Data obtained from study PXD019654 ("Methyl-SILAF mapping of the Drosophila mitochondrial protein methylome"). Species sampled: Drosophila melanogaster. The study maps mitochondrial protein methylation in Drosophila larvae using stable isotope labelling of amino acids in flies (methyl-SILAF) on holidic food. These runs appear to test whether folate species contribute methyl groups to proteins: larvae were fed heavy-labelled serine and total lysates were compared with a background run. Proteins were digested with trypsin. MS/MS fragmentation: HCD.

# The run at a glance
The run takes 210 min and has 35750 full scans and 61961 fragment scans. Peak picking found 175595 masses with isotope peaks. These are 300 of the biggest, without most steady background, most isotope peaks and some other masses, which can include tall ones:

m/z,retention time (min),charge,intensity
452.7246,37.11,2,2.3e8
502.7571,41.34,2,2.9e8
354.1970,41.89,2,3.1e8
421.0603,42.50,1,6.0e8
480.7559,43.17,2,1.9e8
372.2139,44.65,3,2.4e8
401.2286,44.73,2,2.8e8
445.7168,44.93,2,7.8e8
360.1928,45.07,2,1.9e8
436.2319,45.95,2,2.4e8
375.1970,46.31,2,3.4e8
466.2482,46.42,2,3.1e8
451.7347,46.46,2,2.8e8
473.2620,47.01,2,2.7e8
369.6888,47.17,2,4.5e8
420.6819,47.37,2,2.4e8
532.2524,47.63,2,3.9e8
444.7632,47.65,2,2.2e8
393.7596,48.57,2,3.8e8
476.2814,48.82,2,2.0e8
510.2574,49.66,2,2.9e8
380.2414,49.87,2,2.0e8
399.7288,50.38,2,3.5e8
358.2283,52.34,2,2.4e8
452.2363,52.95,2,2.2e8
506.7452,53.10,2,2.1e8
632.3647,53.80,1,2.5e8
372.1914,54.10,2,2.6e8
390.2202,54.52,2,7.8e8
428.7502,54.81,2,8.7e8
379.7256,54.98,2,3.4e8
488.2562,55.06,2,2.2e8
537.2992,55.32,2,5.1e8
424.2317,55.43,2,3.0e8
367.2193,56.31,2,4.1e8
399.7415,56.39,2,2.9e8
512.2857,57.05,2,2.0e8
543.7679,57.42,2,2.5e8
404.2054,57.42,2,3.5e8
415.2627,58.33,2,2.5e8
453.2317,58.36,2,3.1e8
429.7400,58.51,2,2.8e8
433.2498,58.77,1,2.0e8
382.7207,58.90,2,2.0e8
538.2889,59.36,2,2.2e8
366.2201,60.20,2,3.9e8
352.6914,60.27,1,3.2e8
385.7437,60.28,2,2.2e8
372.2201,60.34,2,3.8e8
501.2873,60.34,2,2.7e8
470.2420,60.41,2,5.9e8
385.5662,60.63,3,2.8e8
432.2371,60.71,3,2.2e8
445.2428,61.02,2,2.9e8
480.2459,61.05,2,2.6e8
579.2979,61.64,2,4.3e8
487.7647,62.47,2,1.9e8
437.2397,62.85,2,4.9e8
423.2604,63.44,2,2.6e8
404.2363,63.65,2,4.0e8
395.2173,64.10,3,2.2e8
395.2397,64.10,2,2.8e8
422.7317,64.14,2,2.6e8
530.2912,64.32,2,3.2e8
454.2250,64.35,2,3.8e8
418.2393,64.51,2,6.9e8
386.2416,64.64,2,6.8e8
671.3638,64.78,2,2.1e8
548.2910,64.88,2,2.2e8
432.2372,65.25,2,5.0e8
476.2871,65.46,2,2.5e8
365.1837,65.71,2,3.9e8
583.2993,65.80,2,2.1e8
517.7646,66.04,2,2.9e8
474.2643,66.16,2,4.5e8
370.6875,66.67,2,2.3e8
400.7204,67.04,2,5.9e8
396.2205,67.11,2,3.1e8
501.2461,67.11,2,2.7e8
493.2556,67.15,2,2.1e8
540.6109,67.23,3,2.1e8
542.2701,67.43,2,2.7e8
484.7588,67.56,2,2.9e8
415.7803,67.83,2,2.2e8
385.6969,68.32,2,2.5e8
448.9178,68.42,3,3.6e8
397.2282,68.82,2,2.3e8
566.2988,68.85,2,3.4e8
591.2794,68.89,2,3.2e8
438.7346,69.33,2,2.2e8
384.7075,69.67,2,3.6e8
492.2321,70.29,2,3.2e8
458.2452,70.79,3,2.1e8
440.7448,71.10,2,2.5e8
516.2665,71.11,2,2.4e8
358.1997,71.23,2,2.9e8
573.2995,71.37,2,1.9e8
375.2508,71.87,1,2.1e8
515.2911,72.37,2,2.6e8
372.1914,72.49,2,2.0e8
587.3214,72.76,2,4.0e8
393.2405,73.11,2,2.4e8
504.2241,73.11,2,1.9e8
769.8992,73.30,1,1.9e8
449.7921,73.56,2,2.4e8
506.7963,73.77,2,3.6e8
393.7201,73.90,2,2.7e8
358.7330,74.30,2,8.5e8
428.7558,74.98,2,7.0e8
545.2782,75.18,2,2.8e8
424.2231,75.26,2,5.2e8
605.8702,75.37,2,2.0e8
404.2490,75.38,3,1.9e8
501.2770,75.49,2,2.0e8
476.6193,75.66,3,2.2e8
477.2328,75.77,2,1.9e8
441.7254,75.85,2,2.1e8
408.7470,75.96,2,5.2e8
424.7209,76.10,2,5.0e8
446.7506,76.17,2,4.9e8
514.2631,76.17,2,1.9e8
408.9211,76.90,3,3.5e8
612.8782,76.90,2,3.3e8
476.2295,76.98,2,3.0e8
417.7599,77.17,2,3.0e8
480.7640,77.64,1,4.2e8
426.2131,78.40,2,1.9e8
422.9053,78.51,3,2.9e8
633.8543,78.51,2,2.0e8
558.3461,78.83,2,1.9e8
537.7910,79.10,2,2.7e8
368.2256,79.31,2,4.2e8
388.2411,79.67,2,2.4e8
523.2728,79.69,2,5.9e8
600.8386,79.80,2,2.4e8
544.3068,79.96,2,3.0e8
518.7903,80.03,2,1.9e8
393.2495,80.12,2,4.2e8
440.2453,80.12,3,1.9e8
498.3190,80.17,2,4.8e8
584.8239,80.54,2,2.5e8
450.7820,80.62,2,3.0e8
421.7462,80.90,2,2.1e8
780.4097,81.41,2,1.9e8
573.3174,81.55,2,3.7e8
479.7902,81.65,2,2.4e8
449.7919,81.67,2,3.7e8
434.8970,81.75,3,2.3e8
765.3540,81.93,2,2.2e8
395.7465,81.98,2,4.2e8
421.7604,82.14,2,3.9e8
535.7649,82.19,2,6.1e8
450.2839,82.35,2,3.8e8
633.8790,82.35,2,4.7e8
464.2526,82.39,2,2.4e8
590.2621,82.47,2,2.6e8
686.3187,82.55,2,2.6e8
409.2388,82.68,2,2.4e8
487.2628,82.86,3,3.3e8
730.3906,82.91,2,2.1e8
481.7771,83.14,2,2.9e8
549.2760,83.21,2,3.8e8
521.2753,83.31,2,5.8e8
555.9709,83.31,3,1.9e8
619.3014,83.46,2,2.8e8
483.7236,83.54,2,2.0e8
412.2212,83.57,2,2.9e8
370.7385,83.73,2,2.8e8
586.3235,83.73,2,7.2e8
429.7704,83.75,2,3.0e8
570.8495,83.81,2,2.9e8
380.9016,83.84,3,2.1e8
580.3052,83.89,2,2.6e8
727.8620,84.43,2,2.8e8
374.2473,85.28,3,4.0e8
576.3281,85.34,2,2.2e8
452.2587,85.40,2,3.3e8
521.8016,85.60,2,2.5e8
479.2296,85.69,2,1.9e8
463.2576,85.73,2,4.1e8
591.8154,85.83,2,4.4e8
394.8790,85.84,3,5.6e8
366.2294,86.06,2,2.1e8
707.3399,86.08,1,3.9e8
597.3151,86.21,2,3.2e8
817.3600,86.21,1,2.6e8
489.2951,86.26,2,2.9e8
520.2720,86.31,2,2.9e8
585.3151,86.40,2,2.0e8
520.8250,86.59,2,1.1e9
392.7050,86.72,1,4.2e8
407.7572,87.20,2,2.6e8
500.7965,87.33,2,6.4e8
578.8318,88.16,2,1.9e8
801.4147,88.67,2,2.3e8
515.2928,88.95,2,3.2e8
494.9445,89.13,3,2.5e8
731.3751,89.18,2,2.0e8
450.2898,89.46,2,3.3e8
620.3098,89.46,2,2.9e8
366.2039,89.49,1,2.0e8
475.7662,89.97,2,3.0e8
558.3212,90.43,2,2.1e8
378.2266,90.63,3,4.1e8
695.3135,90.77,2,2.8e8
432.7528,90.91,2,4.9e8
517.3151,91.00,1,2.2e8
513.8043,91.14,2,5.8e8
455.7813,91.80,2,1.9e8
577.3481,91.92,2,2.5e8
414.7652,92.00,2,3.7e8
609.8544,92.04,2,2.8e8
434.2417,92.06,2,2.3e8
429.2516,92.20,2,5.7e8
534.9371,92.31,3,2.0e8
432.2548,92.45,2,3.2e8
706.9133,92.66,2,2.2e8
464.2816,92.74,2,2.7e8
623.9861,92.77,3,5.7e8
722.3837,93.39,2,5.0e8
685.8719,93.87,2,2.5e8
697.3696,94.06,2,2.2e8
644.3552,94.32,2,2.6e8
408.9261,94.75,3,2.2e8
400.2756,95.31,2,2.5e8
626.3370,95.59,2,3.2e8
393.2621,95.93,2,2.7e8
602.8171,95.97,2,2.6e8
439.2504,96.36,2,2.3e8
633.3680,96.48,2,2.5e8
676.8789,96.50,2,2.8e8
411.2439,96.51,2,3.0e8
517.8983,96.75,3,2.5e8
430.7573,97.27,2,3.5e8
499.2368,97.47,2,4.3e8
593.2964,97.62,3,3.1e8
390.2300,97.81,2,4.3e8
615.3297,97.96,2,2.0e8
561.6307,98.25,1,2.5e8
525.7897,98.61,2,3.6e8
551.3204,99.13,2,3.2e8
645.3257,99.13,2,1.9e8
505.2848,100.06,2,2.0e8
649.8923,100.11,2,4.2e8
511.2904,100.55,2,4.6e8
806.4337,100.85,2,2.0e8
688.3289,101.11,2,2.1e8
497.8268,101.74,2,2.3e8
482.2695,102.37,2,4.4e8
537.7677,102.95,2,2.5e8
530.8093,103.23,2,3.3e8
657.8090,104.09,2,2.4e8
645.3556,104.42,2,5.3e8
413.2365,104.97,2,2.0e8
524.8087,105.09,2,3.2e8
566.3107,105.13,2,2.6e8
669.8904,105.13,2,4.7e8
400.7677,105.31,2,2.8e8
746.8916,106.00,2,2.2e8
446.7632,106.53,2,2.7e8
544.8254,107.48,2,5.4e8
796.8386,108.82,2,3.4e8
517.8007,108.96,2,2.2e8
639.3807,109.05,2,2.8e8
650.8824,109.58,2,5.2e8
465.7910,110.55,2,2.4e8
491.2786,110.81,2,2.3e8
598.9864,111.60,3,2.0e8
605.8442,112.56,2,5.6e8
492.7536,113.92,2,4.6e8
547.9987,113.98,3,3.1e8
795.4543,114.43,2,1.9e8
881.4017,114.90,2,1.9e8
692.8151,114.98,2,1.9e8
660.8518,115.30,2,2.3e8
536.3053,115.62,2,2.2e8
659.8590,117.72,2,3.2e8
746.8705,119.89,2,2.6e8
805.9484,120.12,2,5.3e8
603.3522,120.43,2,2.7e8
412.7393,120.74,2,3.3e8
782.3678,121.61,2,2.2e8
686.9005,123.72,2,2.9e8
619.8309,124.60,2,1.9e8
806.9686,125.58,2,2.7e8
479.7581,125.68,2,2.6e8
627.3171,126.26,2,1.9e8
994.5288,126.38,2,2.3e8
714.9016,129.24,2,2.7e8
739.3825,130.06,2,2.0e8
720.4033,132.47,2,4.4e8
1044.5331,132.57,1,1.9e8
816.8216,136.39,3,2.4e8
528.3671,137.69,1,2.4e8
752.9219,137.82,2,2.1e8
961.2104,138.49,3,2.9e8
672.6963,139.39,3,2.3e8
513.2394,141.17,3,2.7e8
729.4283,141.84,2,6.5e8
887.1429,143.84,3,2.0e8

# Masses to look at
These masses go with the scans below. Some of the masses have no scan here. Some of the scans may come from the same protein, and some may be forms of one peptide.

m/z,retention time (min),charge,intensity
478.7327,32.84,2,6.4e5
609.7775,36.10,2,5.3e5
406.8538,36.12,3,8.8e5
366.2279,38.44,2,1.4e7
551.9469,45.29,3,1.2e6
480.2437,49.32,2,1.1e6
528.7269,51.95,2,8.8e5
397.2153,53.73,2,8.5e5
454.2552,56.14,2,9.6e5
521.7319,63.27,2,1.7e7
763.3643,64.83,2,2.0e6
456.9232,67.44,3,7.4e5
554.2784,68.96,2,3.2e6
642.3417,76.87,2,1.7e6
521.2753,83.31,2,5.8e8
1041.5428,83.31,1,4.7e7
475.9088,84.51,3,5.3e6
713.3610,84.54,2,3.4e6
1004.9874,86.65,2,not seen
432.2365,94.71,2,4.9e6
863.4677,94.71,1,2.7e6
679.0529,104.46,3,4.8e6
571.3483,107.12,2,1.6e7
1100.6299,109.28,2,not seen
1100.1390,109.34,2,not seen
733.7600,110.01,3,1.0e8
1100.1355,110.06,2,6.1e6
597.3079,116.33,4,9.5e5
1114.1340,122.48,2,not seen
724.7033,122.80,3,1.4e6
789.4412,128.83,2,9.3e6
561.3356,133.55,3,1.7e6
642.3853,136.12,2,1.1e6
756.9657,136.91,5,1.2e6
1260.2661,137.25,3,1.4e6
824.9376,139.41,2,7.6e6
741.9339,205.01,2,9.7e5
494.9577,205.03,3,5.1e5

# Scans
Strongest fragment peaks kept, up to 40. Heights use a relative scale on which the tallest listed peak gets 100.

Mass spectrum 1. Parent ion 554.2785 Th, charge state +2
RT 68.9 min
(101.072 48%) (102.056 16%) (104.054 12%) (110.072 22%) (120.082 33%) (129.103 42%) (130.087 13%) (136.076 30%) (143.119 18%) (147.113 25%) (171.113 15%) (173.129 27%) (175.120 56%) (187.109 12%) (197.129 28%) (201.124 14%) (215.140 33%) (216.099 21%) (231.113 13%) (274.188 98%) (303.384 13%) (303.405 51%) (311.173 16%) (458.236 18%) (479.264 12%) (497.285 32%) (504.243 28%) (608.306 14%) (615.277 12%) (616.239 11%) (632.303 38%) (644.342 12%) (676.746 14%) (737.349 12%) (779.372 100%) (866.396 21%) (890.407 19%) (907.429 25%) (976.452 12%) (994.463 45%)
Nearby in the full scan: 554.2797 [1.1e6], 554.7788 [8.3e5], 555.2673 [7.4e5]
Assigned peaks:
mz,ion
175.120,y1 +R
274.188,y2 +V
504.243,y4 +DD
632.303,y5 +Q
779.372,y6 +F
907.429,y7 +Q
994.463,y8 +S
201.124,b2 +LS
615.277,y5-NH3
890.407,y7-NH3
976.452,y8-H2O
311.173,b3-H2O
173.129,a2
216.099,int(SQ)
101.072,imm(Q)
120.082,imm(F)
Sequence: LSQFQDDVR
Confidence: very strong, 99%
Source protein: Methionine--tRNA ligase, mitochondrial (MetRS-m, Q9VFL5)
Probably mixed in: EIEEEFNAK, charge 2, m/z 554.76; its peaks: y1 147.113, y4 479.264, y5 608.306, y6 737.349, y7 866.396

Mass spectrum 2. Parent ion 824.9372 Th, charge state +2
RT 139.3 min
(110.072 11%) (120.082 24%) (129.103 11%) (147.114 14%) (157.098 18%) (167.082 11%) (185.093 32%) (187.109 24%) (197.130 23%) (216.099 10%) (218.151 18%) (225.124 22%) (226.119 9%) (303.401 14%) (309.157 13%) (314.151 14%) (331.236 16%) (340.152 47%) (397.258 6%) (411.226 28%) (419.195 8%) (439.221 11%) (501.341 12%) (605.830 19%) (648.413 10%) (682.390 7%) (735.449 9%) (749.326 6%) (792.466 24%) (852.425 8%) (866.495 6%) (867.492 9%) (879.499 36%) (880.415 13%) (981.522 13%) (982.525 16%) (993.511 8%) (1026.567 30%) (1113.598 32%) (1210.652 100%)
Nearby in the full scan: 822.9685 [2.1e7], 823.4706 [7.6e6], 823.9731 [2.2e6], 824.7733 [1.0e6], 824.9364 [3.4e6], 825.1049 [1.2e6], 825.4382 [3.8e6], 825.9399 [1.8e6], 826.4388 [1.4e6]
Assigned peaks:
mz,ion
147.114,y1 +K
218.151,y2 +A
331.236,y3 +L
501.341,y5 +GI
648.413,y6 +F
735.449,y7 +S
792.466,y8 +G
879.499,y9 +S
1026.567,y10 +F
1113.598,y11 +S
1210.652,y12 +P
605.830,y12^2
225.124,b2 +[-17.0265]-QI
340.152,b3 +D
439.221,b4 +V
129.103,y1-H2O
197.130,a2
411.226,a4
157.098,int(PS-CO)
167.082,int(PS-H2O)
185.093,int(PS)
419.195,int(PSFS)
120.082,imm(F)
Sequence: [-17.0265]-QIDVPSFSGSFGILAK
Confidence: very strong, 99%
Source protein: ATP synthase F(1) complex subunit delta, mitochondrial (ATPsyndelta, Q9W2X6)

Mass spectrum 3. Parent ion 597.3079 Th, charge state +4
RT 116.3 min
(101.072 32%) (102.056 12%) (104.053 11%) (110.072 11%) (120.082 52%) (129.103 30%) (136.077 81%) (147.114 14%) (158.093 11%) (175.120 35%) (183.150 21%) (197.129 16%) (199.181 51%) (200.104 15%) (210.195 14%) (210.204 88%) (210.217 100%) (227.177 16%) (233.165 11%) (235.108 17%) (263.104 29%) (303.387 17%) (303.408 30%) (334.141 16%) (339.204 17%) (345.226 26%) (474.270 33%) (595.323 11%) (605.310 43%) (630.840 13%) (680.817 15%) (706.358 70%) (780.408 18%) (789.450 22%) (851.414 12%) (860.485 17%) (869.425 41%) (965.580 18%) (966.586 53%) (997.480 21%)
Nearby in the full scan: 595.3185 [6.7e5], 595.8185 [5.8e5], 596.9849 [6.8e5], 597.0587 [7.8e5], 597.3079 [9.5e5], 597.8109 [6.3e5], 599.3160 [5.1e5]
Assigned peaks:
mz,ion
175.120,y1 +R
345.226,y3 +GL
474.270,y4 +E
605.310,y5 +M
706.358,y6 +T
869.425,y7 +Y
997.480,y8 +Q
780.408,b7
595.323,b11^2
630.840,b12^2 +A
158.093,y1-NH3
851.414,y7-H2O
339.204,int(PLQ)
101.072,imm(Q)
102.056,imm(E)
104.053,imm(M)
110.072,imm(H)
136.077,imm(Y)
Sequence: SKHNVVDPLQAAQQYTMEGLR isolated at M+1
Confidence: very strong, 98%
Source protein: Methionine--tRNA ligase, mitochondrial (MetRS-m, Q9VFL5)

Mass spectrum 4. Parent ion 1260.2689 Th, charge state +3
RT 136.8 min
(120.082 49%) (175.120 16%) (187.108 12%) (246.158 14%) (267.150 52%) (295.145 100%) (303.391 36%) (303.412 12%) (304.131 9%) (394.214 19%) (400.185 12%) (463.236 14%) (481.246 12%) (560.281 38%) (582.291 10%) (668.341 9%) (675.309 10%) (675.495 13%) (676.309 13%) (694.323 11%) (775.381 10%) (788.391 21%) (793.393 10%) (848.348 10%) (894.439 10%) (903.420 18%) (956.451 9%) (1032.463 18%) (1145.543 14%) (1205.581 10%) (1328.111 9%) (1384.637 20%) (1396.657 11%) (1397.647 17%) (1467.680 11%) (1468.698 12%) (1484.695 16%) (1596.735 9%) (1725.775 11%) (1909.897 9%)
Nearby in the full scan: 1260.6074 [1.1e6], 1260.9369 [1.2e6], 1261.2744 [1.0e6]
Assigned peaks:
mz,ion
175.120,y1 +R
246.158,y2 +A
560.281,y5 +ANE
675.309,y6 +D
788.391,y7 +I
903.420,y8 +D
1032.463,y9 +E
1145.543,y10 +I
1396.657,y12 +HN
1467.680,y13 +A
1596.735,y14 +E
1725.775,y15 +E
1909.897,y17 +LA
1205.581,y22^2
1384.637,y25^2 +NED
1484.695,y27^2 +TV
295.145,b2 +FF
394.214,b3 +V
481.246,b4 +S
463.236,b4-H2O
694.323,b7-H2O
793.393,b8-H2O
894.439,b9-H2O
267.150,a2
187.108,int(VS)
120.082,imm(F)
Sequence: FFVSSGSVTVNEDSSVQVLAEEAHNIEDIDANEAR
Confidence: very strong, 99%
Source protein: ATP synthase F(1) complex subunit delta, mitochondrial (ATPsyndelta, Q9W2X6)

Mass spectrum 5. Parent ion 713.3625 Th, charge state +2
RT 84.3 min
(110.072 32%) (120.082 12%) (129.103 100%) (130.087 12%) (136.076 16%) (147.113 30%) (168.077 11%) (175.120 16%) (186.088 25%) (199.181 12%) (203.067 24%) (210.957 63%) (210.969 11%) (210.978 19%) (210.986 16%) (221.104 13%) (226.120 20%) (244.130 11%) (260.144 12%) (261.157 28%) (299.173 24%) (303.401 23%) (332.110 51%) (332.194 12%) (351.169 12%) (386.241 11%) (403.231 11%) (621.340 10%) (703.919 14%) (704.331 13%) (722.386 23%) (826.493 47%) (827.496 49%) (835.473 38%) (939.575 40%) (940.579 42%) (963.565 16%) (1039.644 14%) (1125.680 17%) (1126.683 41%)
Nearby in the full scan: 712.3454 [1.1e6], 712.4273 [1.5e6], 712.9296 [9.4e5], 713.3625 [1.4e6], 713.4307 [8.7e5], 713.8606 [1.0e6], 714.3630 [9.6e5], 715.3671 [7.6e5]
Assigned peaks:
mz,ion
147.113,y1 +K
261.157,y2 +N
332.194,y3 +A
403.231,y4 +A
621.340,y6 +FA
722.386,y7 +T
835.473,y8 +L
963.565,y9 +K
203.067,b2 +SD
332.110,b3 +E
704.331,b6 +MKL
129.103,y1-H2O
130.087,y1-NH3
244.130,y2-NH3
120.082,imm(F)
Sequence: SDEMKLTFAAANK
Confidence: very strong, 99%
Source protein: ATP synthase F(1) complex subunit delta, mitochondrial (ATPsyndelta, Q9W2X6)

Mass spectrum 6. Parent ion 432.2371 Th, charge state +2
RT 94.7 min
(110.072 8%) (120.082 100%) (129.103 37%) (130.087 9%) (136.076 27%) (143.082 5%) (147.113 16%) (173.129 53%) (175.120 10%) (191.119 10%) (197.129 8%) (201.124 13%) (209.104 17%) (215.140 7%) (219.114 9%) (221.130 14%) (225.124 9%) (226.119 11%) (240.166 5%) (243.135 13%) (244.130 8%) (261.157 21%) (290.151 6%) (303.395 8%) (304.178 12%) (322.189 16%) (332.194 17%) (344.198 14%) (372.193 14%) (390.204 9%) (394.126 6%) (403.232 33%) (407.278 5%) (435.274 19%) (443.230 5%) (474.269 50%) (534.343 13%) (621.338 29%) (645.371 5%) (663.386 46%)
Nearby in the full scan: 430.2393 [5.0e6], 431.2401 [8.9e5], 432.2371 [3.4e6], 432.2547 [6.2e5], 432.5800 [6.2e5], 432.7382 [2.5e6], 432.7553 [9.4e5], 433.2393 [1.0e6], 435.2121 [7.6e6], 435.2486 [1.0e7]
Against scan 5, the neutral mass is about 562.25 Da lighter. The peaks in common include scan 5's y1, y2, y3, y4 and y6.
Assigned peaks:
mz,ion
147.113,y1 +K
261.157,y2 +N
332.194,y3 +A
403.232,y4 +A
474.269,y5 +A
621.338,y6 +F
243.135,b2 +[+27.9949]-LT
390.204,b3 +F
129.103,y1-H2O
130.087,y1-NH3
244.130,y2-NH3
225.124,b2-H2O
372.193,b3-H2O
443.230,b4-H2O
215.140,a2
143.082,int(AA)
191.119,int(FA-CO)
219.114,int(FA)
290.151,int(FAA)
120.082,imm(F)
Sequence: [+27.9949]-LTFAAANK
Confidence: strong, 85%
Source protein: ATP synthase F(1) complex subunit delta, mitochondrial (ATPsyndelta, Q9W2X6)

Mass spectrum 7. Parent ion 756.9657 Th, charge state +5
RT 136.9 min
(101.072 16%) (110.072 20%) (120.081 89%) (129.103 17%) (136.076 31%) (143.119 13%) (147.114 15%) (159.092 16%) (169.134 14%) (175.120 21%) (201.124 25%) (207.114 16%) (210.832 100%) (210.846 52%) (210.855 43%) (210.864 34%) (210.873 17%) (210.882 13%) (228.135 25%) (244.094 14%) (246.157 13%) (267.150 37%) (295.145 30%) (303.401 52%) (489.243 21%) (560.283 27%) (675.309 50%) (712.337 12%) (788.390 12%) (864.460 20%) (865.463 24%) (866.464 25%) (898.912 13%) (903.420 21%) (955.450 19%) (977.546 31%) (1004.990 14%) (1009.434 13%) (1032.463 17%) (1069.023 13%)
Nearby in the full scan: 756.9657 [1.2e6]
Assigned peaks:
mz,ion
175.120,y1 +R
246.157,y2 +A
489.243,y4 +NE
560.283,y5 +A
675.309,y6 +D
788.390,y7 +I
903.420,y8 +D
1032.463,y9 +E
898.912,y16^2
955.450,y17^2 +L
1004.990,y18^2 +V
1069.023,y19^2 +Q
295.145,b2 +FF
712.337,b7
267.150,a2
201.124,int(VT)
228.135,int(VQ)
244.094,int(NE)
101.072,imm(Q)
110.072,imm(H)
120.081,imm(F)
Sequence: FFVSSGSVTVNEDSSVQVLAEEAHNIEDIDANEAR isolated at M+2
Confidence: strong, 85%
Source protein: ATP synthase F(1) complex subunit delta, mitochondrial (ATPsyndelta, Q9W2X6)

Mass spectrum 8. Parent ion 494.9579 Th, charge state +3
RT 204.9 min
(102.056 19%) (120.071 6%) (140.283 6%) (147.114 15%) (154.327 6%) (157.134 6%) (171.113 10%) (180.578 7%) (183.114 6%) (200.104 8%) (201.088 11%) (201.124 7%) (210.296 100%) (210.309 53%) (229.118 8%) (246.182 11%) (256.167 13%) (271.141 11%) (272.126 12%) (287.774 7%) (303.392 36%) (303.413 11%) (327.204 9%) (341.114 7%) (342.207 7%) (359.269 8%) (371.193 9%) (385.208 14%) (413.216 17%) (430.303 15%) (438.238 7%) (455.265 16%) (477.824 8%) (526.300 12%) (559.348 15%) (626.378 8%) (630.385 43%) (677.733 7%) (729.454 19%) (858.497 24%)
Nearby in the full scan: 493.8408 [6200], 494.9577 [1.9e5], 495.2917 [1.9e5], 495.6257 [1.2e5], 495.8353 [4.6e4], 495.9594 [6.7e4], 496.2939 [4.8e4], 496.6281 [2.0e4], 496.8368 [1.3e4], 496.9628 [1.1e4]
Assigned peaks:
mz,ion
147.114,y1 +K
246.182,y2 +V
359.269,y3 +L
430.303,y4 +A
559.348,y5 +E
630.385,y6 +A
729.454,y7 +V
858.497,y8 +E
200.104,b2 +AQ
271.141,b3 +A
455.265,b5 +AI
526.300,b6 +A
438.238,b5-NH3
256.167,int(AAI)
272.126,int(AEA)
327.204,int(AAIA)
371.193,int(VAEA)
385.208,int(AEAL)
102.056,imm(E)
Sequence: AQAAIAVEVAEALVK
Confidence: very strong, 99%
Source protein: ATP synthase F(1) complex subunit delta, mitochondrial (ATPsyndelta, Q9W2X6)

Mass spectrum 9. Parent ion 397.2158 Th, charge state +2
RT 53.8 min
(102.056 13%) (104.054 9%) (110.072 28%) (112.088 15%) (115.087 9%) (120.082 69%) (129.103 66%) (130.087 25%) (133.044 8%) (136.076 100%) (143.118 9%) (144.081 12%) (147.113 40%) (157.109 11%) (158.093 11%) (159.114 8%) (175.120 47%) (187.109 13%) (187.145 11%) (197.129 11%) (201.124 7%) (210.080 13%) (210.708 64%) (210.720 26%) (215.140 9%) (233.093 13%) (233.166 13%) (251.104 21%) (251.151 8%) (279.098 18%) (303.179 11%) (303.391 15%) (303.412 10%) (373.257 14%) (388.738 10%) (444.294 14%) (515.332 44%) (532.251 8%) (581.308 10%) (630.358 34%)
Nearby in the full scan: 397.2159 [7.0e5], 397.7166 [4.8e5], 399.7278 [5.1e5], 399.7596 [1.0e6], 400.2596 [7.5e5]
Assigned peaks:
mz,ion
175.120,y1 +R
373.257,y3 +VV
444.294,y4 +A
515.332,y5 +A
630.358,y6 +D
279.098,b2 +YD
157.109,y1-H2O
158.093,y1-NH3
251.104,a2
112.088,imm(R-NH3)
136.076,imm(Y)
Sequence: YDAAVVR
Confidence: very strong, 99%
Source protein: ATP synthase F(1) complex subunit delta, mitochondrial (ATPsyndelta, Q9W2X6)

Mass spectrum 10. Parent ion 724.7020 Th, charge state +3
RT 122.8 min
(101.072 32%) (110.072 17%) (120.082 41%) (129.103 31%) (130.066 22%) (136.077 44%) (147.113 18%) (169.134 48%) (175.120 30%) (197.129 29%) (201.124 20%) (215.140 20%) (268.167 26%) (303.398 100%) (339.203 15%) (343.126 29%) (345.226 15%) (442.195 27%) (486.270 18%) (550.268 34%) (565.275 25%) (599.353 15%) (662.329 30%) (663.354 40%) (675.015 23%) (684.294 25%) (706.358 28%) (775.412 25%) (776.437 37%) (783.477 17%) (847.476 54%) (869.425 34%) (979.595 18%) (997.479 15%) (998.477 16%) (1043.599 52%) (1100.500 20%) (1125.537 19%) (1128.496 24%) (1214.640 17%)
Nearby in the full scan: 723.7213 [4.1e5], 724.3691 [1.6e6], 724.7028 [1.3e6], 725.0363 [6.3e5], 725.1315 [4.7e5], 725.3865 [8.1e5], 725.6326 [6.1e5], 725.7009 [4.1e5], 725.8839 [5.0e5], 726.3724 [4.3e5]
Assigned peaks:
mz,ion
175.120,y1 +R
345.226,y3 +GL
706.358,y6 +TME
869.425,y7 +Y
997.479,y8 +Q
1125.537,y9 +Q
565.275,b5
662.329,b6 +P
775.412,b7 +L
998.477,b18^2
339.203,int(PLQ)
101.072,imm(Q)
110.072,imm(H)
136.077,imm(Y)
Sequence: HNVVDPLQAAQQYTMEGLR isolated at M+2
Confidence: very strong, 99%
Source protein: Methionine--tRNA ligase, mitochondrial (MetRS-m, Q9VFL5)

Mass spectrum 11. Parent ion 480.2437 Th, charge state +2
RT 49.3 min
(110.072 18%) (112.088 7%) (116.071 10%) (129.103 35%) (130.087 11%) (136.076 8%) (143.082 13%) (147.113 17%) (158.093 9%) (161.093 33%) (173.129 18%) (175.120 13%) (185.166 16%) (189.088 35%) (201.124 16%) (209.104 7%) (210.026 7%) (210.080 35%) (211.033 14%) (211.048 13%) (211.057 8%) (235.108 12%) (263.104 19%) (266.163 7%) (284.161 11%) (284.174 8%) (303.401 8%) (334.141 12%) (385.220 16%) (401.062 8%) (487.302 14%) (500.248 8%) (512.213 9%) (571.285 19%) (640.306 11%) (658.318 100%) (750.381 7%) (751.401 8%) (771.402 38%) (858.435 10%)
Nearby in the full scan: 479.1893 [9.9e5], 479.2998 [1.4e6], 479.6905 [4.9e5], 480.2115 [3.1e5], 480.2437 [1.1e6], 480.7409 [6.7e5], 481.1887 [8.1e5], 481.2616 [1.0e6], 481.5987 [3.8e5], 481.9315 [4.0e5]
Assigned peaks:
mz,ion
147.113,y1 +K
500.248,y4 +HES
771.402,y7 +ASI
858.435,y8 +S
189.088,b2 +TS
129.103,y1-H2O
130.087,y1-NH3
161.093,a2
110.072,imm(H)
Sequence: TSASIHESK
Confidence: moderate, 80%
Source protein: Uncharacterized protein (BcDNA:GH19145, Q9VI49), if the peptide is right

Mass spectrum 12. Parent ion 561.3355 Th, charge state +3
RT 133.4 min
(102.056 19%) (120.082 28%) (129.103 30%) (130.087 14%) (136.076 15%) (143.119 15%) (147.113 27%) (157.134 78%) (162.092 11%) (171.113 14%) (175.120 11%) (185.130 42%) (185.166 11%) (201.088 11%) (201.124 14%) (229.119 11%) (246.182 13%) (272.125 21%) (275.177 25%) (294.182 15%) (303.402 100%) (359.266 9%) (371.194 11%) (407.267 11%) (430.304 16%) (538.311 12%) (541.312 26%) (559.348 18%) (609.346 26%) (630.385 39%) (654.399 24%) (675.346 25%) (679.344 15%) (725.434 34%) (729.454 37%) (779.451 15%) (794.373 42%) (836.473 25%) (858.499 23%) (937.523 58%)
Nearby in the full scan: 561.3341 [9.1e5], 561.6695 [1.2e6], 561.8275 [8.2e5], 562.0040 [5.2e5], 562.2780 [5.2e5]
Against scan 8, the neutral mass is about 199.13 Da heavier. Shared peaks include that scan's y1, y2, y3, y4, y5, y6, y7 and y8. Shifted by that mass: that scan's b5 to 654.399 (b7 here), b6 to 725.434 (b8 here).
Assigned peaks:
mz,ion
147.113,y1 +K
246.182,y2 +V
359.266,y3 +L
430.304,y4 +A
559.348,y5 +E
630.385,y6 +A
729.454,y7 +V
858.499,y8 +E
541.312,b6
654.399,b7 +I
725.434,b8 +A
129.103,y1-H2O
130.087,y1-NH3
272.125,int(AEA)
371.194,int(VAEA)
102.056,imm(E)
Sequence: AKAQAAIAVEVAEALVK
Confidence: very strong, 99%
Source protein: ATP synthase F(1) complex subunit delta, mitochondrial (ATPsyndelta, Q9W2X6)
Probably mixed in: ALTGGIAMLFK, charge 2, m/z 561.33; its peaks: b2 185.130, y2 294.182, y3 407.267, y4 538.311, y5 609.346, y7 779.451, y8 836.473, y9 937.523

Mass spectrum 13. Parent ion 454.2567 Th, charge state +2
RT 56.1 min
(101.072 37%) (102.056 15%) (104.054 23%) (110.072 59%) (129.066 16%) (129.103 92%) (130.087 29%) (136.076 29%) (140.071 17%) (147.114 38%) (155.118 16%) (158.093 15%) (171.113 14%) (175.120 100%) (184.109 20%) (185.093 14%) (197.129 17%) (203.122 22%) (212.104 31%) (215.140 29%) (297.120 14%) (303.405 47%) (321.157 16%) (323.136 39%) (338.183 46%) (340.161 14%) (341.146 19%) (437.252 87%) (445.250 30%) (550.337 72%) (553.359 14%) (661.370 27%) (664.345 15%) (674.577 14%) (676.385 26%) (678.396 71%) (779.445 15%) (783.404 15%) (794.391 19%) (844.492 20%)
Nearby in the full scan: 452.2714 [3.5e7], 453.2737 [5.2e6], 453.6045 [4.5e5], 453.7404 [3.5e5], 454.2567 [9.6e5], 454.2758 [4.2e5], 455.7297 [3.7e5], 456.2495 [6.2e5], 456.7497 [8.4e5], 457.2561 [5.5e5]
Assigned peaks:
mz,ion
175.120,y1 +R
338.183,y2 +Y
437.252,y3 +V
550.337,y4 +I
678.396,y5 +Q
779.445,y6 +T
158.093,y1-NH3
321.157,y2-NH3
661.370,y5-NH3
212.104,b2-H2O
340.161,b3-H2O
341.146,b3-NH3
101.072,a1
445.250,precursor-H2O^2
136.076,imm(Y)
Sequence: QTQIVYR
Confidence: very strong, 99%
Source protein: LD38503p (Dmel\CG4942, Q9VST8)

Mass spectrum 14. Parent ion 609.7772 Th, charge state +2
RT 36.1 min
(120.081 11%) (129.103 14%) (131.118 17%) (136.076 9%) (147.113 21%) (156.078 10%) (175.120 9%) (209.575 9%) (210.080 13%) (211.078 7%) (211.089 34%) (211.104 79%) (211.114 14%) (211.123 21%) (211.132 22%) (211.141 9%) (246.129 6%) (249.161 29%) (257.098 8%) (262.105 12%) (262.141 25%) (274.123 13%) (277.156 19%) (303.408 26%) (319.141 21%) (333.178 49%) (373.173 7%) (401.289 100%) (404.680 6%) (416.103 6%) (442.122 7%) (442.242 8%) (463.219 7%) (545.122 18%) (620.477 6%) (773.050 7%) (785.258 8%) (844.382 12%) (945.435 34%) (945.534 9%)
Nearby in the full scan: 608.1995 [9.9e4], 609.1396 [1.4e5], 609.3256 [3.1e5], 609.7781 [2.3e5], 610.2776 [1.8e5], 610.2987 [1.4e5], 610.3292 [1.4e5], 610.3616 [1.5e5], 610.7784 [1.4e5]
Assigned peaks:
mz,ion
147.113,y1 +K
442.242,y4 +HGT
844.382,y8
945.435,y9 +T
274.123,b2 +LC[+57.0215]
129.103,y1-H2O
246.129,a2
Sequence: LC[+57.0215]TGTDEHGTK
Confidence: strong, 90%
Source protein: Methionine--tRNA ligase, mitochondrial (MetRS-m, Q9VFL5)

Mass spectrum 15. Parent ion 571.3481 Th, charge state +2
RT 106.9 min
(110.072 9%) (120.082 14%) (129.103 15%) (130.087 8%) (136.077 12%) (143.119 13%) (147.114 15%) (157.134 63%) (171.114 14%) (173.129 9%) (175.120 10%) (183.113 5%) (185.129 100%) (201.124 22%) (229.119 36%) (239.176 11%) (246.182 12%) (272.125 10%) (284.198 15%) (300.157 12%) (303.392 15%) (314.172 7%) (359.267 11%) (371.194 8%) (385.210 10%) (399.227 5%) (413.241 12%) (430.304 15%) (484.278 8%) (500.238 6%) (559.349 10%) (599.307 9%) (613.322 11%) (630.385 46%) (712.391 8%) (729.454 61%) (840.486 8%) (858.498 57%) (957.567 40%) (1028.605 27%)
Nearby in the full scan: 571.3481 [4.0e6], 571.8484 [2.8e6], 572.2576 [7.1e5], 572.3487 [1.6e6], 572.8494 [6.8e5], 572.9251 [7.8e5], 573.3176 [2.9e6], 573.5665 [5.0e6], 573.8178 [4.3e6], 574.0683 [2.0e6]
Relative to scan 8, this peptide measures about 341.17 Da lighter. Recurring here: scan 8's y1, y2, y3, y4, y5, y6, y7 and y8. Moved by the same mass: scan 8's b6 to 185.129 (b2 here).
Assigned peaks:
mz,ion
147.114,y1 +K
246.182,y2 +V
359.267,y3 +L
430.304,y4 +A
559.349,y5 +E
630.385,y6 +A
729.454,y7 +V
858.498,y8 +E
957.567,y9 +V
1028.605,y10 +A
185.129,b2 +IA
284.198,b3 +V
413.241,b4 +E
712.391,b7 +VAE
129.103,y1-H2O
130.087,y1-NH3
840.486,y8-H2O
157.134,a2
143.119,int(AV-CO)
171.114,int(AV)
201.124,int(VE-CO)
229.119,int(VE)
272.125,int(AEA)
300.157,int(AVE)
314.172,int(EAL)
371.194,int(VAEA)
385.210,int(AEAL)
399.227,int(AVEV)
Sequence: IAVEVAEALVK
Confidence: very strong, 99%
Source protein: ATP synthase F(1) complex subunit delta, mitochondrial (ATPsyndelta, Q9W2X6)

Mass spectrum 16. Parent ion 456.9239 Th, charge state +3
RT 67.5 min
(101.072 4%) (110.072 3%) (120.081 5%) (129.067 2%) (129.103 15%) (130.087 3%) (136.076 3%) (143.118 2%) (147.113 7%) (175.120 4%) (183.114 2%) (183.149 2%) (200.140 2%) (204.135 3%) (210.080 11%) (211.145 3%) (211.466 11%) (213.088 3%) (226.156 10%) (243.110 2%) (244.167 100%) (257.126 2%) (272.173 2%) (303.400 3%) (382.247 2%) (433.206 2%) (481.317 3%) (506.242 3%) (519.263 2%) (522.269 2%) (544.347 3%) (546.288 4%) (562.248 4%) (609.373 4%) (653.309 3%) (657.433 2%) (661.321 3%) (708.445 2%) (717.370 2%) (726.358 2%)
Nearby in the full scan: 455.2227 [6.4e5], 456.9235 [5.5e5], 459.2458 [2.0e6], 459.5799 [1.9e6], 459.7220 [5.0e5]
Assigned peaks:
mz,ion
147.113,y1 +K
204.135,y2 +G
433.206,y4 +ND
562.248,y5 +E
661.321,y6 +V
226.156,b2 +KP
382.247,b4 +GV
481.317,b5 +V
609.373,b6 +Q
708.445,b7 +V
129.103,y1-H2O
130.087,y1-NH3
183.114,b4-NH3^2
101.072,imm(Q)
Sequence: KPGVVQVVENDGK
Confidence: very strong, 99%
Source protein: ATP synthase F(1) complex subunit delta, mitochondrial (ATPsyndelta, Q9W2X6)

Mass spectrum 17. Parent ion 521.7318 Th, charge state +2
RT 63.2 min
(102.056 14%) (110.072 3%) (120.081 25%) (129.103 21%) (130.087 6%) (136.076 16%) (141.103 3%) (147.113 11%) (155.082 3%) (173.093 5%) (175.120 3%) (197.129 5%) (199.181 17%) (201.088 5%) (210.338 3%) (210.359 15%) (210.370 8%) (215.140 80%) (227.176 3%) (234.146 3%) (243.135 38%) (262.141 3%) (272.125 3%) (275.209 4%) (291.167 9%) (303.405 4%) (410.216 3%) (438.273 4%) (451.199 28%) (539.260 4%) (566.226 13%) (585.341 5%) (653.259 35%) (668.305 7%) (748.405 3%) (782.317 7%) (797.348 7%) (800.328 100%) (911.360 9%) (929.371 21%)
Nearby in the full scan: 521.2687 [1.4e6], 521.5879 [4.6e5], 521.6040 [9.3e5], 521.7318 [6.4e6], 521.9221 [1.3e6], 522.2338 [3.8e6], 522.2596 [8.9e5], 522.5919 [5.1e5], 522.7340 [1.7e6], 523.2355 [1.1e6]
Assigned peaks: none
Sequence: unidentified

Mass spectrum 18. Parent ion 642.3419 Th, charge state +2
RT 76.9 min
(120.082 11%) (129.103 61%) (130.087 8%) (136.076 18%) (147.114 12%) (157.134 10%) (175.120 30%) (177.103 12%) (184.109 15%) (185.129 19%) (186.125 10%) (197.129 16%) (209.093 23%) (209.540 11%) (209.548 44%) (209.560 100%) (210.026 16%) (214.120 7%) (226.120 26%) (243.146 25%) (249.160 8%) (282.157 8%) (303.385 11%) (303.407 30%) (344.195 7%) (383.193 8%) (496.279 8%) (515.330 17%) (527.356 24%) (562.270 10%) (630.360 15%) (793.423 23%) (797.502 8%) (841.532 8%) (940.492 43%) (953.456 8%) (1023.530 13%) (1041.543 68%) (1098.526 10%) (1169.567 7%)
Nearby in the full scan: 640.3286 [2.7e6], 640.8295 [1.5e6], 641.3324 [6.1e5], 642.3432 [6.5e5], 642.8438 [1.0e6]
Relative to scan 9, the neutral mass is about 490.25 Da heavier. The peaks in common include scan 9's y1, y5 and y6.
Assigned peaks:
mz,ion
175.120,y1 +R
515.330,y5
630.360,y6 +D
793.423,y7 +Y
940.492,y8 +F
1041.543,y9 +T
243.146,b2 +NK
344.195,b3 +T
1023.530,y9-H2O
226.120,b2-NH3
120.082,imm(F)
136.076,imm(Y)
Sequence: NKTFYDAAVVR
Confidence: very strong, 99%
Source protein: ATP synthase F(1) complex subunit delta, mitochondrial (ATPsyndelta, Q9W2X6)

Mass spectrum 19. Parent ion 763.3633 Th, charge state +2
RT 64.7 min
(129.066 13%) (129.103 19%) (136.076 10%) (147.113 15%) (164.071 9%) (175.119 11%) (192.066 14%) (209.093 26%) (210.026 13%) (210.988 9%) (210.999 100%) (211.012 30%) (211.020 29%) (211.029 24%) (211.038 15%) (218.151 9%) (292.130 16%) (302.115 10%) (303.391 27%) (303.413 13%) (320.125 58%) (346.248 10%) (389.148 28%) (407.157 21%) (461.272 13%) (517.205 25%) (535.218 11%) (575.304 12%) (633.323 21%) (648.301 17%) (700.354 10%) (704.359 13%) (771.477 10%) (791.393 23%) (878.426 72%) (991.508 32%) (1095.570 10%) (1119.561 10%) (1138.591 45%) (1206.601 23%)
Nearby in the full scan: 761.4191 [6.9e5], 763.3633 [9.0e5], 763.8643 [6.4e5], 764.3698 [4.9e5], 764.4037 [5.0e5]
Assigned peaks:
mz,ion
147.113,y1 +K
218.151,y2 +A
346.248,y3 +K
461.272,y4 +D
633.323,y6 +GD
704.359,y7 +A
791.393,y8 +S
878.426,y9 +S
991.508,y10 +L
1119.561,y11 +Q
1206.601,y12 +S
192.066,b1 +[+27.9949]-Y
320.125,b2 +Q
407.157,b3 +S
535.218,b4 +Q
648.301,b5 +L
129.103,y1-H2O
302.115,b2-H2O
389.148,b3-H2O
517.205,b4-H2O
164.071,a1
292.130,a2
129.066,int(AG)
136.076,imm(Y)
Sequence: [+27.9949]-YQSQLSSAGDDKAK
Confidence: strong, 90%
Source protein: ATP synthase F(1) complex subunit delta, mitochondrial (ATPsyndelta, Q9W2X6)

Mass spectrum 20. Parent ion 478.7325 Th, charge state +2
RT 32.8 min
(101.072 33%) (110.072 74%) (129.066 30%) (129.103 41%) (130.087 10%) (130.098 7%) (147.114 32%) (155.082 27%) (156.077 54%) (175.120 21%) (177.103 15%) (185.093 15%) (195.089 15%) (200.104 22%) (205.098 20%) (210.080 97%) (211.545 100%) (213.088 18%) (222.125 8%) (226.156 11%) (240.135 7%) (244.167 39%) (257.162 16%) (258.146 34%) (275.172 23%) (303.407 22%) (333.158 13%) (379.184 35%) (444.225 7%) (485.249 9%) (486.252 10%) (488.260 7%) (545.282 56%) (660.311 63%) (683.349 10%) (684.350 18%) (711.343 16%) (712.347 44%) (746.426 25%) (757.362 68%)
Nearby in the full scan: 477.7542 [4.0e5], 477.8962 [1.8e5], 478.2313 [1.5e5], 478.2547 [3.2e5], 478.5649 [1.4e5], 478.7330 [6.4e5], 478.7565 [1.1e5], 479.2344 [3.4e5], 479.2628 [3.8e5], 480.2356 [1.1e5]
Assigned peaks:
mz,ion
175.120,y1 +R
488.260,y4 +NQA
545.282,y5 +G
660.311,y6 +D
757.362,y7 +P
379.184,y7^2
129.066,b2 +AG
200.104,b3 +A
101.072,a2
Sequence: AGAPDGNQAR
Confidence: very strong, 99%
Source protein: Methionine--tRNA ligase, mitochondrial (MetRS-m, Q9VFL5)

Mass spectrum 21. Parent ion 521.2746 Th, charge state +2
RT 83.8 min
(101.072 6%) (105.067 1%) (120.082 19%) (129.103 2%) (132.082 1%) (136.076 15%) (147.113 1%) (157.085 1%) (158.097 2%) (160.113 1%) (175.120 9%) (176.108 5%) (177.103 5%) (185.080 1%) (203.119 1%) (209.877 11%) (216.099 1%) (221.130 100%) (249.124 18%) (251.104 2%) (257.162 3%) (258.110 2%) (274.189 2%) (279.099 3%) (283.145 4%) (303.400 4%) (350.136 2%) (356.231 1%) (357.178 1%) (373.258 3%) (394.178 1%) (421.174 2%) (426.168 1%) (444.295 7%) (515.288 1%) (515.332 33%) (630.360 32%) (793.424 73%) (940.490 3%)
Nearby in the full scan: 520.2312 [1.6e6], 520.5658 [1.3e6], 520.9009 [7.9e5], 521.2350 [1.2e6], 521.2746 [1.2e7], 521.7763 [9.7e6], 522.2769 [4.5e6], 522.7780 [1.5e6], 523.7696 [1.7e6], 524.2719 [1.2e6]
Compared with scan 18, the neutral mass is about 242.13 Da lighter. Shared peaks include that scan's y1, y5, y6, y7 and y8.
Assigned peaks:
mz,ion
175.120,y1 +R
274.189,y2 +V
373.258,y3 +V
444.295,y4 +A
515.332,y5 +A
630.360,y6 +D
793.424,y7 +Y
940.490,y8 +F
249.124,b2 +TF
257.162,y2-NH3
356.231,y3-NH3
394.178,b3-H2O
221.130,a2
251.104,int(YD-CO)
258.110,int(DAA)
279.099,int(YD)
350.136,int(YDA)
357.178,int(DAAV)
421.174,int(YDAA)
426.168,int(FYD)
120.082,imm(F)
136.076,imm(Y)
Sequence: TFYDAAVVR
Confidence: very strong, 99%
Source protein: ATP synthase F(1) complex subunit delta, mitochondrial (ATPsyndelta, Q9W2X6)

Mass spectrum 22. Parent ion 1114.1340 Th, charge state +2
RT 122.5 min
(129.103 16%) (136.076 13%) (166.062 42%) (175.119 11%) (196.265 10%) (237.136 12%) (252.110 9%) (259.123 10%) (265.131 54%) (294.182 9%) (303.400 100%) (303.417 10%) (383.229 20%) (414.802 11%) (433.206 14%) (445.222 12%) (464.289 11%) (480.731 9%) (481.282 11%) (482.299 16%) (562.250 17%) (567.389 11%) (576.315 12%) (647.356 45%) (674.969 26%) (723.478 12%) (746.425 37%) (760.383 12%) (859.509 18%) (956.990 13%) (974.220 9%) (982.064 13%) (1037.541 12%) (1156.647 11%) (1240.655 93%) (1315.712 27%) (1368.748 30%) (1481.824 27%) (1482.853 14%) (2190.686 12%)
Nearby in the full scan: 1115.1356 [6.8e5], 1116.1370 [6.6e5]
Assigned peaks:
mz,ion
433.206,y4
562.250,y5 +E
760.383,y7 +VV
1240.655,y12
1368.748,y13 +K
1481.824,y14 +L
982.064,y19^2
166.062,b1 +[+27.9949]-H
265.131,b2 +V
576.315,b5 +PTL
647.356,b6 +A
746.425,b7 +V
859.509,b8 +L
129.103,y1-H2O
445.222,b4-H2O
237.136,a2
383.229,int(PTLA)
481.282,int(PGVVQ)
482.299,int(PTLAV)
Sequence: [+27.9949]-HVPTLAVLKPGVVQVVENDGK
Confidence: strong, 90%
Source protein: ATP synthase F(1) complex subunit delta, mitochondrial (ATPsyndelta, Q9W2X6)

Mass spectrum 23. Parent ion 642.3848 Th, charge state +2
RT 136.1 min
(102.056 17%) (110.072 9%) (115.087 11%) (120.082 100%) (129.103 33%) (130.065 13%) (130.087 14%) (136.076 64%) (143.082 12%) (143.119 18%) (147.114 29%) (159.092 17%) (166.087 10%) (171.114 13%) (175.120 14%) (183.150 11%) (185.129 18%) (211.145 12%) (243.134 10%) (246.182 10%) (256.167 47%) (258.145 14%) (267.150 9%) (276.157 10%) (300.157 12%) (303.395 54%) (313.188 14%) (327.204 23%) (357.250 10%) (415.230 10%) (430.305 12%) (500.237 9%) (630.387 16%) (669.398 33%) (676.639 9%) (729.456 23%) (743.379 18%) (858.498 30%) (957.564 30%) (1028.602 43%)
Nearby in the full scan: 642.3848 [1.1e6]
Relative to scan 15, this peptide measures about 142.07 Da heavier. The peaks in common include scan 15's y1, y2, y4, y6, y7, y8, y9 and y10. Shifted by that mass: that scan's b2 to 327.204 (b4 here).
Assigned peaks:
mz,ion
147.114,y1 +K
246.182,y2 +V
430.305,y4 +AL
630.387,y6 +AE
729.456,y7 +V
858.498,y8 +E
957.564,y9 +V
1028.602,y10 +A
143.082,b2 +AA
256.167,b3 +I
327.204,b4 +A
129.103,y1-H2O
130.087,y1-NH3
115.087,a2
300.157,int(AVE)
102.056,imm(E)
Sequence: AAIAVEVAEALVK
Confidence: very strong, 99%
Source protein: ATP synthase F(1) complex subunit delta, mitochondrial (ATPsyndelta, Q9W2X6)

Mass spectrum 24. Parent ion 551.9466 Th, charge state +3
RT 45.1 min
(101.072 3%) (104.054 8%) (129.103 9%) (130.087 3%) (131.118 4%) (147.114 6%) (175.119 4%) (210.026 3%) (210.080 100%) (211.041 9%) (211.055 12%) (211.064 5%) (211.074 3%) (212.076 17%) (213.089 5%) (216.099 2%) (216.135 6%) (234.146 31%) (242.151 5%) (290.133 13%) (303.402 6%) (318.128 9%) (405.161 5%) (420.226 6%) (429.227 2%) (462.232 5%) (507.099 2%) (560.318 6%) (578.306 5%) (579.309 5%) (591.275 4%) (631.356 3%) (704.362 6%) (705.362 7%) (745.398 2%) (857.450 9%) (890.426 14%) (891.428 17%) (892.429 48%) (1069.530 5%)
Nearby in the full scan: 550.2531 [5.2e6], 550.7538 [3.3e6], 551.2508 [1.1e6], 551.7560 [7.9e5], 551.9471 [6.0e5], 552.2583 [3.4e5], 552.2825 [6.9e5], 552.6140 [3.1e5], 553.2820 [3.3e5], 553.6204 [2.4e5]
Assigned peaks:
mz,ion
175.119,y1 +R
560.318,y4 +EQK
857.450,y7 +PAE
429.227,y7^2
1069.530,y9 +PD
242.151,b2 +LQ
420.226,y7-H2O^2
101.072,imm(Q)
Sequence: LQQSQPDPAEEQKR
Confidence: strong, 90%
Source protein: RH17559p (Tom5, Q8IRD0)

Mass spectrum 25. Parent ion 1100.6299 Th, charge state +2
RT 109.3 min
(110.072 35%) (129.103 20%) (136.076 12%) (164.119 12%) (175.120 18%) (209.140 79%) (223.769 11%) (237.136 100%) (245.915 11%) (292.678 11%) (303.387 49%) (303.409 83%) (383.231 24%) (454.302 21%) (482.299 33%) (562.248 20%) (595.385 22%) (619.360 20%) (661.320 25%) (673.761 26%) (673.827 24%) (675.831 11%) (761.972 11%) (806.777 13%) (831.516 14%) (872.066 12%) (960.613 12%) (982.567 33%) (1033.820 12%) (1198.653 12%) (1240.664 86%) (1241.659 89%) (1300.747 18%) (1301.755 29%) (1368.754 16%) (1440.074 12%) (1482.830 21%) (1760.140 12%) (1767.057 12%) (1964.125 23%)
Assigned peaks:
mz,ion
562.248,y5
661.320,y6 +V
1241.659,y12
1482.830,y14 +LK
1964.125,y19
982.567,y19^2
237.136,b2 +HV
619.360,b6
831.516,b8 +VL
129.103,y1-H2O
209.140,a2
383.231,int(PTLA)
482.299,int(PTLAV)
595.385,int(PTLAVL)
110.072,imm(H)
Sequence: HVPTLAVLKPGVVQ[+0.9840]VVENDGK
Confidence: weak, 60%
Source protein: ATP synthase F(1) complex subunit delta, mitochondrial (ATPsyndelta, Q9W2X6), if the peptide is right

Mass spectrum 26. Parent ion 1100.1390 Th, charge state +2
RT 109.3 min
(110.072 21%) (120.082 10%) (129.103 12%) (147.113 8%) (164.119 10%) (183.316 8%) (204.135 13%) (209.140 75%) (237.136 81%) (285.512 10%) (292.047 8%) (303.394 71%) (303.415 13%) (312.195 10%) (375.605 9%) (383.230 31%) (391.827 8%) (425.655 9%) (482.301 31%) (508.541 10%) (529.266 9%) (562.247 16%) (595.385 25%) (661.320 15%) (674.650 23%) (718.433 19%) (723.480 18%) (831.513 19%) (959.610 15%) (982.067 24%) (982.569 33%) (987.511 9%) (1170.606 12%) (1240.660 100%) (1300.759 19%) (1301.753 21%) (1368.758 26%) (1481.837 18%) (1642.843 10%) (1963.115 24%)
Against scan 22, the neutral mass is about 27.99 Da lighter. Shared peaks include that scan's y5, y12, y13, y14 and y19^2. Moved by the same mass: scan 22's b2 to 237.136, b7 to 718.433, b8 to 831.513.
Assigned peaks:
mz,ion
147.113,y1 +K
204.135,y2 +G
562.247,y5 +END
661.320,y6 +V
987.511,y9 +VQV
1240.660,y12 +PGV
1368.758,y13 +K
1481.837,y14 +L
1963.115,y19
982.067,y19^2
237.136,b2 +HV
718.433,b7
831.513,b8 +L
959.610,b9 +K
129.103,y1-H2O
209.140,a2
312.195,int(PTL)
383.230,int(PTLA)
482.301,int(PTLAV)
595.385,int(PTLAVL)
110.072,imm(H)
982.569,y19^2+i
Sequence: HVPTLAVLKPGVVQVVENDGK
Confidence: strong, 90%
Source protein: ATP synthase F(1) complex subunit delta, mitochondrial (ATPsyndelta, Q9W2X6)

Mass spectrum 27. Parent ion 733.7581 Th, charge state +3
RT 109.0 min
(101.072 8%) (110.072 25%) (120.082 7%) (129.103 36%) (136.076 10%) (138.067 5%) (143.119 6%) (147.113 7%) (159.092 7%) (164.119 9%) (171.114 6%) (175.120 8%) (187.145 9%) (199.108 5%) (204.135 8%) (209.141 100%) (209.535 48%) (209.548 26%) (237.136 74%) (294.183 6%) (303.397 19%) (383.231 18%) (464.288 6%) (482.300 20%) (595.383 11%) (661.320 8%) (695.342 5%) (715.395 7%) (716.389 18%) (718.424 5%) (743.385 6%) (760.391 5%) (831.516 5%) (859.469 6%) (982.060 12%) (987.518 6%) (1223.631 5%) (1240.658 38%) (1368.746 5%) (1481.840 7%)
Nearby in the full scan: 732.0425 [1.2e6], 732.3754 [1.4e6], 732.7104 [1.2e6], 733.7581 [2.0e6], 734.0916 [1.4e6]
Same neutral mass as scan 26, at another charge and at about the same time. Recurring here: scan 26's y1, y2, y6, y9, y12, y13, y14 and y19^2.
Assigned peaks:
mz,ion
147.113,y1 +K
204.135,y2 +G
661.320,y6
760.391,y7 +V
987.518,y9 +VQ
1240.658,y12 +PGV
1368.746,y13 +K
1481.840,y14 +L
982.060,y19^2
237.136,b2 +HV
718.424,b7
831.516,b8 +L
129.103,y1-H2O
1223.631,y12-NH3
209.141,a2
143.119,int(AV-CO)
171.114,int(AV)
199.108,int(PT)
383.231,int(PTLA)
482.300,int(PTLAV)
595.383,int(PTLAVL)
101.072,imm(Q)
110.072,imm(H)
Sequence: HVPTLAVLKPGVVQVVENDGK
Confidence: strong, 90%
Source protein: ATP synthase F(1) complex subunit delta, mitochondrial (ATPsyndelta, Q9W2X6)

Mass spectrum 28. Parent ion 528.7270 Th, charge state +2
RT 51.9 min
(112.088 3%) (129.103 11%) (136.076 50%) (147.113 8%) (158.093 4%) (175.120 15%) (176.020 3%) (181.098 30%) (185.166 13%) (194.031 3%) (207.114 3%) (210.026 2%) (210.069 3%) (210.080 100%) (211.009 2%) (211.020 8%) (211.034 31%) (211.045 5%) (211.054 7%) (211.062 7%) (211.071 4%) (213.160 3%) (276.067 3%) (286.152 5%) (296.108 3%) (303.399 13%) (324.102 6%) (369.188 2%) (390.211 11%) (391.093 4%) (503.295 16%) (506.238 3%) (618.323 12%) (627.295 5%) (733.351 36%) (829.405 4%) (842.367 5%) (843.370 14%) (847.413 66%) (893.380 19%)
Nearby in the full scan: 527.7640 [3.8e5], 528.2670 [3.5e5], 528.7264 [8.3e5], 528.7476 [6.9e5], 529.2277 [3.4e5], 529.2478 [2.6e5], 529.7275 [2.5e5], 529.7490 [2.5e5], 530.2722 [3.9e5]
Assigned peaks:
mz,ion
175.120,y1 +R
390.211,y3 +SQ
503.295,y4 +I
618.323,y5 +D
733.351,y6 +D
893.380,y7 +C[+57.0215]
324.102,b2 +YC[+57.0215]
158.093,y1-NH3
286.152,y2-NH3
296.108,a2
391.093,int(C[+57.0215]DD)
112.088,imm(R-NH3)
136.076,imm(Y)
Sequence: YC[+57.0215]DDISQR
Confidence: very strong, 99%
Source protein: Methionine--tRNA ligase, mitochondrial (MetRS-m, Q9VFL5)

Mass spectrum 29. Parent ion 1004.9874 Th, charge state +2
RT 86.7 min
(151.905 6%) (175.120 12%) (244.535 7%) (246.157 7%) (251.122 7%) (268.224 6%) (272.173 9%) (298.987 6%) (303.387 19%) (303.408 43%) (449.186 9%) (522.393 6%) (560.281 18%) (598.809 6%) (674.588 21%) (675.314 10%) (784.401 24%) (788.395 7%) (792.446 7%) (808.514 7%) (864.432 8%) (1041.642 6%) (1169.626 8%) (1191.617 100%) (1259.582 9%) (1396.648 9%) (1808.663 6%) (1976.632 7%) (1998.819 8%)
Against scan 4, the neutral mass is about 1769.82 Da lighter. Recurring here: that scan's y1, y2, y5, y6, y7 and y12.
Assigned peaks:
mz,ion
175.120,y1 +R
246.157,y2 +A
560.281,y5 +ANE
675.314,y6 +D
788.395,y7 +I
1259.582,y11
1396.648,y12 +H
864.432,b8
Sequence: VLAEEAHNIEDIDANEAR
Confidence: strong, 90%
Source protein: ATP synthase F(1) complex subunit delta, mitochondrial (ATPsyndelta, Q9W2X6)

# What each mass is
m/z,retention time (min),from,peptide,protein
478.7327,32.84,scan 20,AGAPDGNQAR,MetRS-m
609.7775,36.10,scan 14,LC[+57.0215]TGTDEHGTK,MetRS-m
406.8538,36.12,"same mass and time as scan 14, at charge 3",LC[+57.0215]TGTDEHGTK,MetRS-m
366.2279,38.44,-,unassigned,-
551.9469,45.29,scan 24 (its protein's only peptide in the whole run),LQQSQPDPAEEQKR,Tom5 (rests on one peptide)
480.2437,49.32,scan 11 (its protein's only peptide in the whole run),TSASIHESK (uncertain),"Uncharacterized protein (Q9VI49), if the peptide is right (rests on one peptide)"
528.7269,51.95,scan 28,YC[+57.0215]DDISQR,MetRS-m
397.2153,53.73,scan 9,YDAAVVR,ATPsyndelta
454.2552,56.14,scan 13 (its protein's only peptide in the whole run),QTQIVYR,LD38503p (Q9VST8) (rests on one peptide)
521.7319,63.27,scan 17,unassigned,-
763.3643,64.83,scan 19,[+27.9949]-YQSQLSSAGDDKAK,ATPsyndelta
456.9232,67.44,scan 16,KPGVVQVVENDGK,ATPsyndelta
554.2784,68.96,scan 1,LSQFQDDVR,MetRS-m
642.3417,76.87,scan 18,NKTFYDAAVVR,ATPsyndelta
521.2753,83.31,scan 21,TFYDAAVVR,ATPsyndelta
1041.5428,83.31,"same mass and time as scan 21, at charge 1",TFYDAAVVR,ATPsyndelta
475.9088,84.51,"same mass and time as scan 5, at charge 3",SDEMKLTFAAANK,ATPsyndelta
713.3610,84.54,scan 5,SDEMKLTFAAANK,ATPsyndelta
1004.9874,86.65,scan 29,VLAEEAHNIEDIDANEAR,ATPsyndelta
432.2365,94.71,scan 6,[+27.9949]-LTFAAANK,ATPsyndelta
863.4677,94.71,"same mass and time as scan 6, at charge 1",[+27.9949]-LTFAAANK,ATPsyndelta
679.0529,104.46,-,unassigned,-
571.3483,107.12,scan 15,IAVEVAEALVK,ATPsyndelta
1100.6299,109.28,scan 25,HVPTLAVLKPGVVQ[+0.9840]VVENDGK (uncertain),"ATPsyndelta, if the peptide is right"
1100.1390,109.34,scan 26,HVPTLAVLKPGVVQVVENDGK,ATPsyndelta
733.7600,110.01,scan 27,HVPTLAVLKPGVVQVVENDGK,ATPsyndelta
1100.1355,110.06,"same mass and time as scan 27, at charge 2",HVPTLAVLKPGVVQVVENDGK,ATPsyndelta
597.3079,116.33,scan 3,SKHNVVDPLQAAQQYTMEGLR isolated at M+1,MetRS-m
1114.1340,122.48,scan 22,[+27.9949]-HVPTLAVLKPGVVQVVENDGK,ATPsyndelta
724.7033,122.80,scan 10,HNVVDPLQAAQQYTMEGLR isolated at M+2,MetRS-m
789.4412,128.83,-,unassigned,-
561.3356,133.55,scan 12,AKAQAAIAVEVAEALVK,ATPsyndelta
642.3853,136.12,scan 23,AAIAVEVAEALVK,ATPsyndelta
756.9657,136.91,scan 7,FFVSSGSVTVNEDSSVQVLAEEAHNIEDIDANEAR isolated at M+2,ATPsyndelta
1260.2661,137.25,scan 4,FFVSSGSVTVNEDSSVQVLAEEAHNIEDIDANEAR,ATPsyndelta
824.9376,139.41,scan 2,[-17.0265]-QIDVPSFSGSFGILAK,ATPsyndelta
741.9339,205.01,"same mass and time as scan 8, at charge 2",AQAAIAVEVAEALVK,ATPsyndelta
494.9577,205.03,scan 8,AQAAIAVEVAEALVK,ATPsyndelta

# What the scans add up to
- Scans 1, 3, 10, 14, 20 and 28: 6 peptides of Methionine--tRNA ligase, mitochondrial (MetRS-m, Q9VFL5). These scans cover residues 62-72, 87-94, 186-194, 321-341 and 460-469 of its 582 residues.
- Scans 2, 4, 5, 6, 7, 8, 9, 12, 15, 16, 18, 19, 21, 22, 23, 26, 27 and 29: 15 peptides of ATP synthase F(1) complex subunit delta, mitochondrial (ATPsyndelta, Q9W2X6). These scans cover residues 24-82, 86-120 and 126-154 of its 157 residues. Scan 25 may belong here too.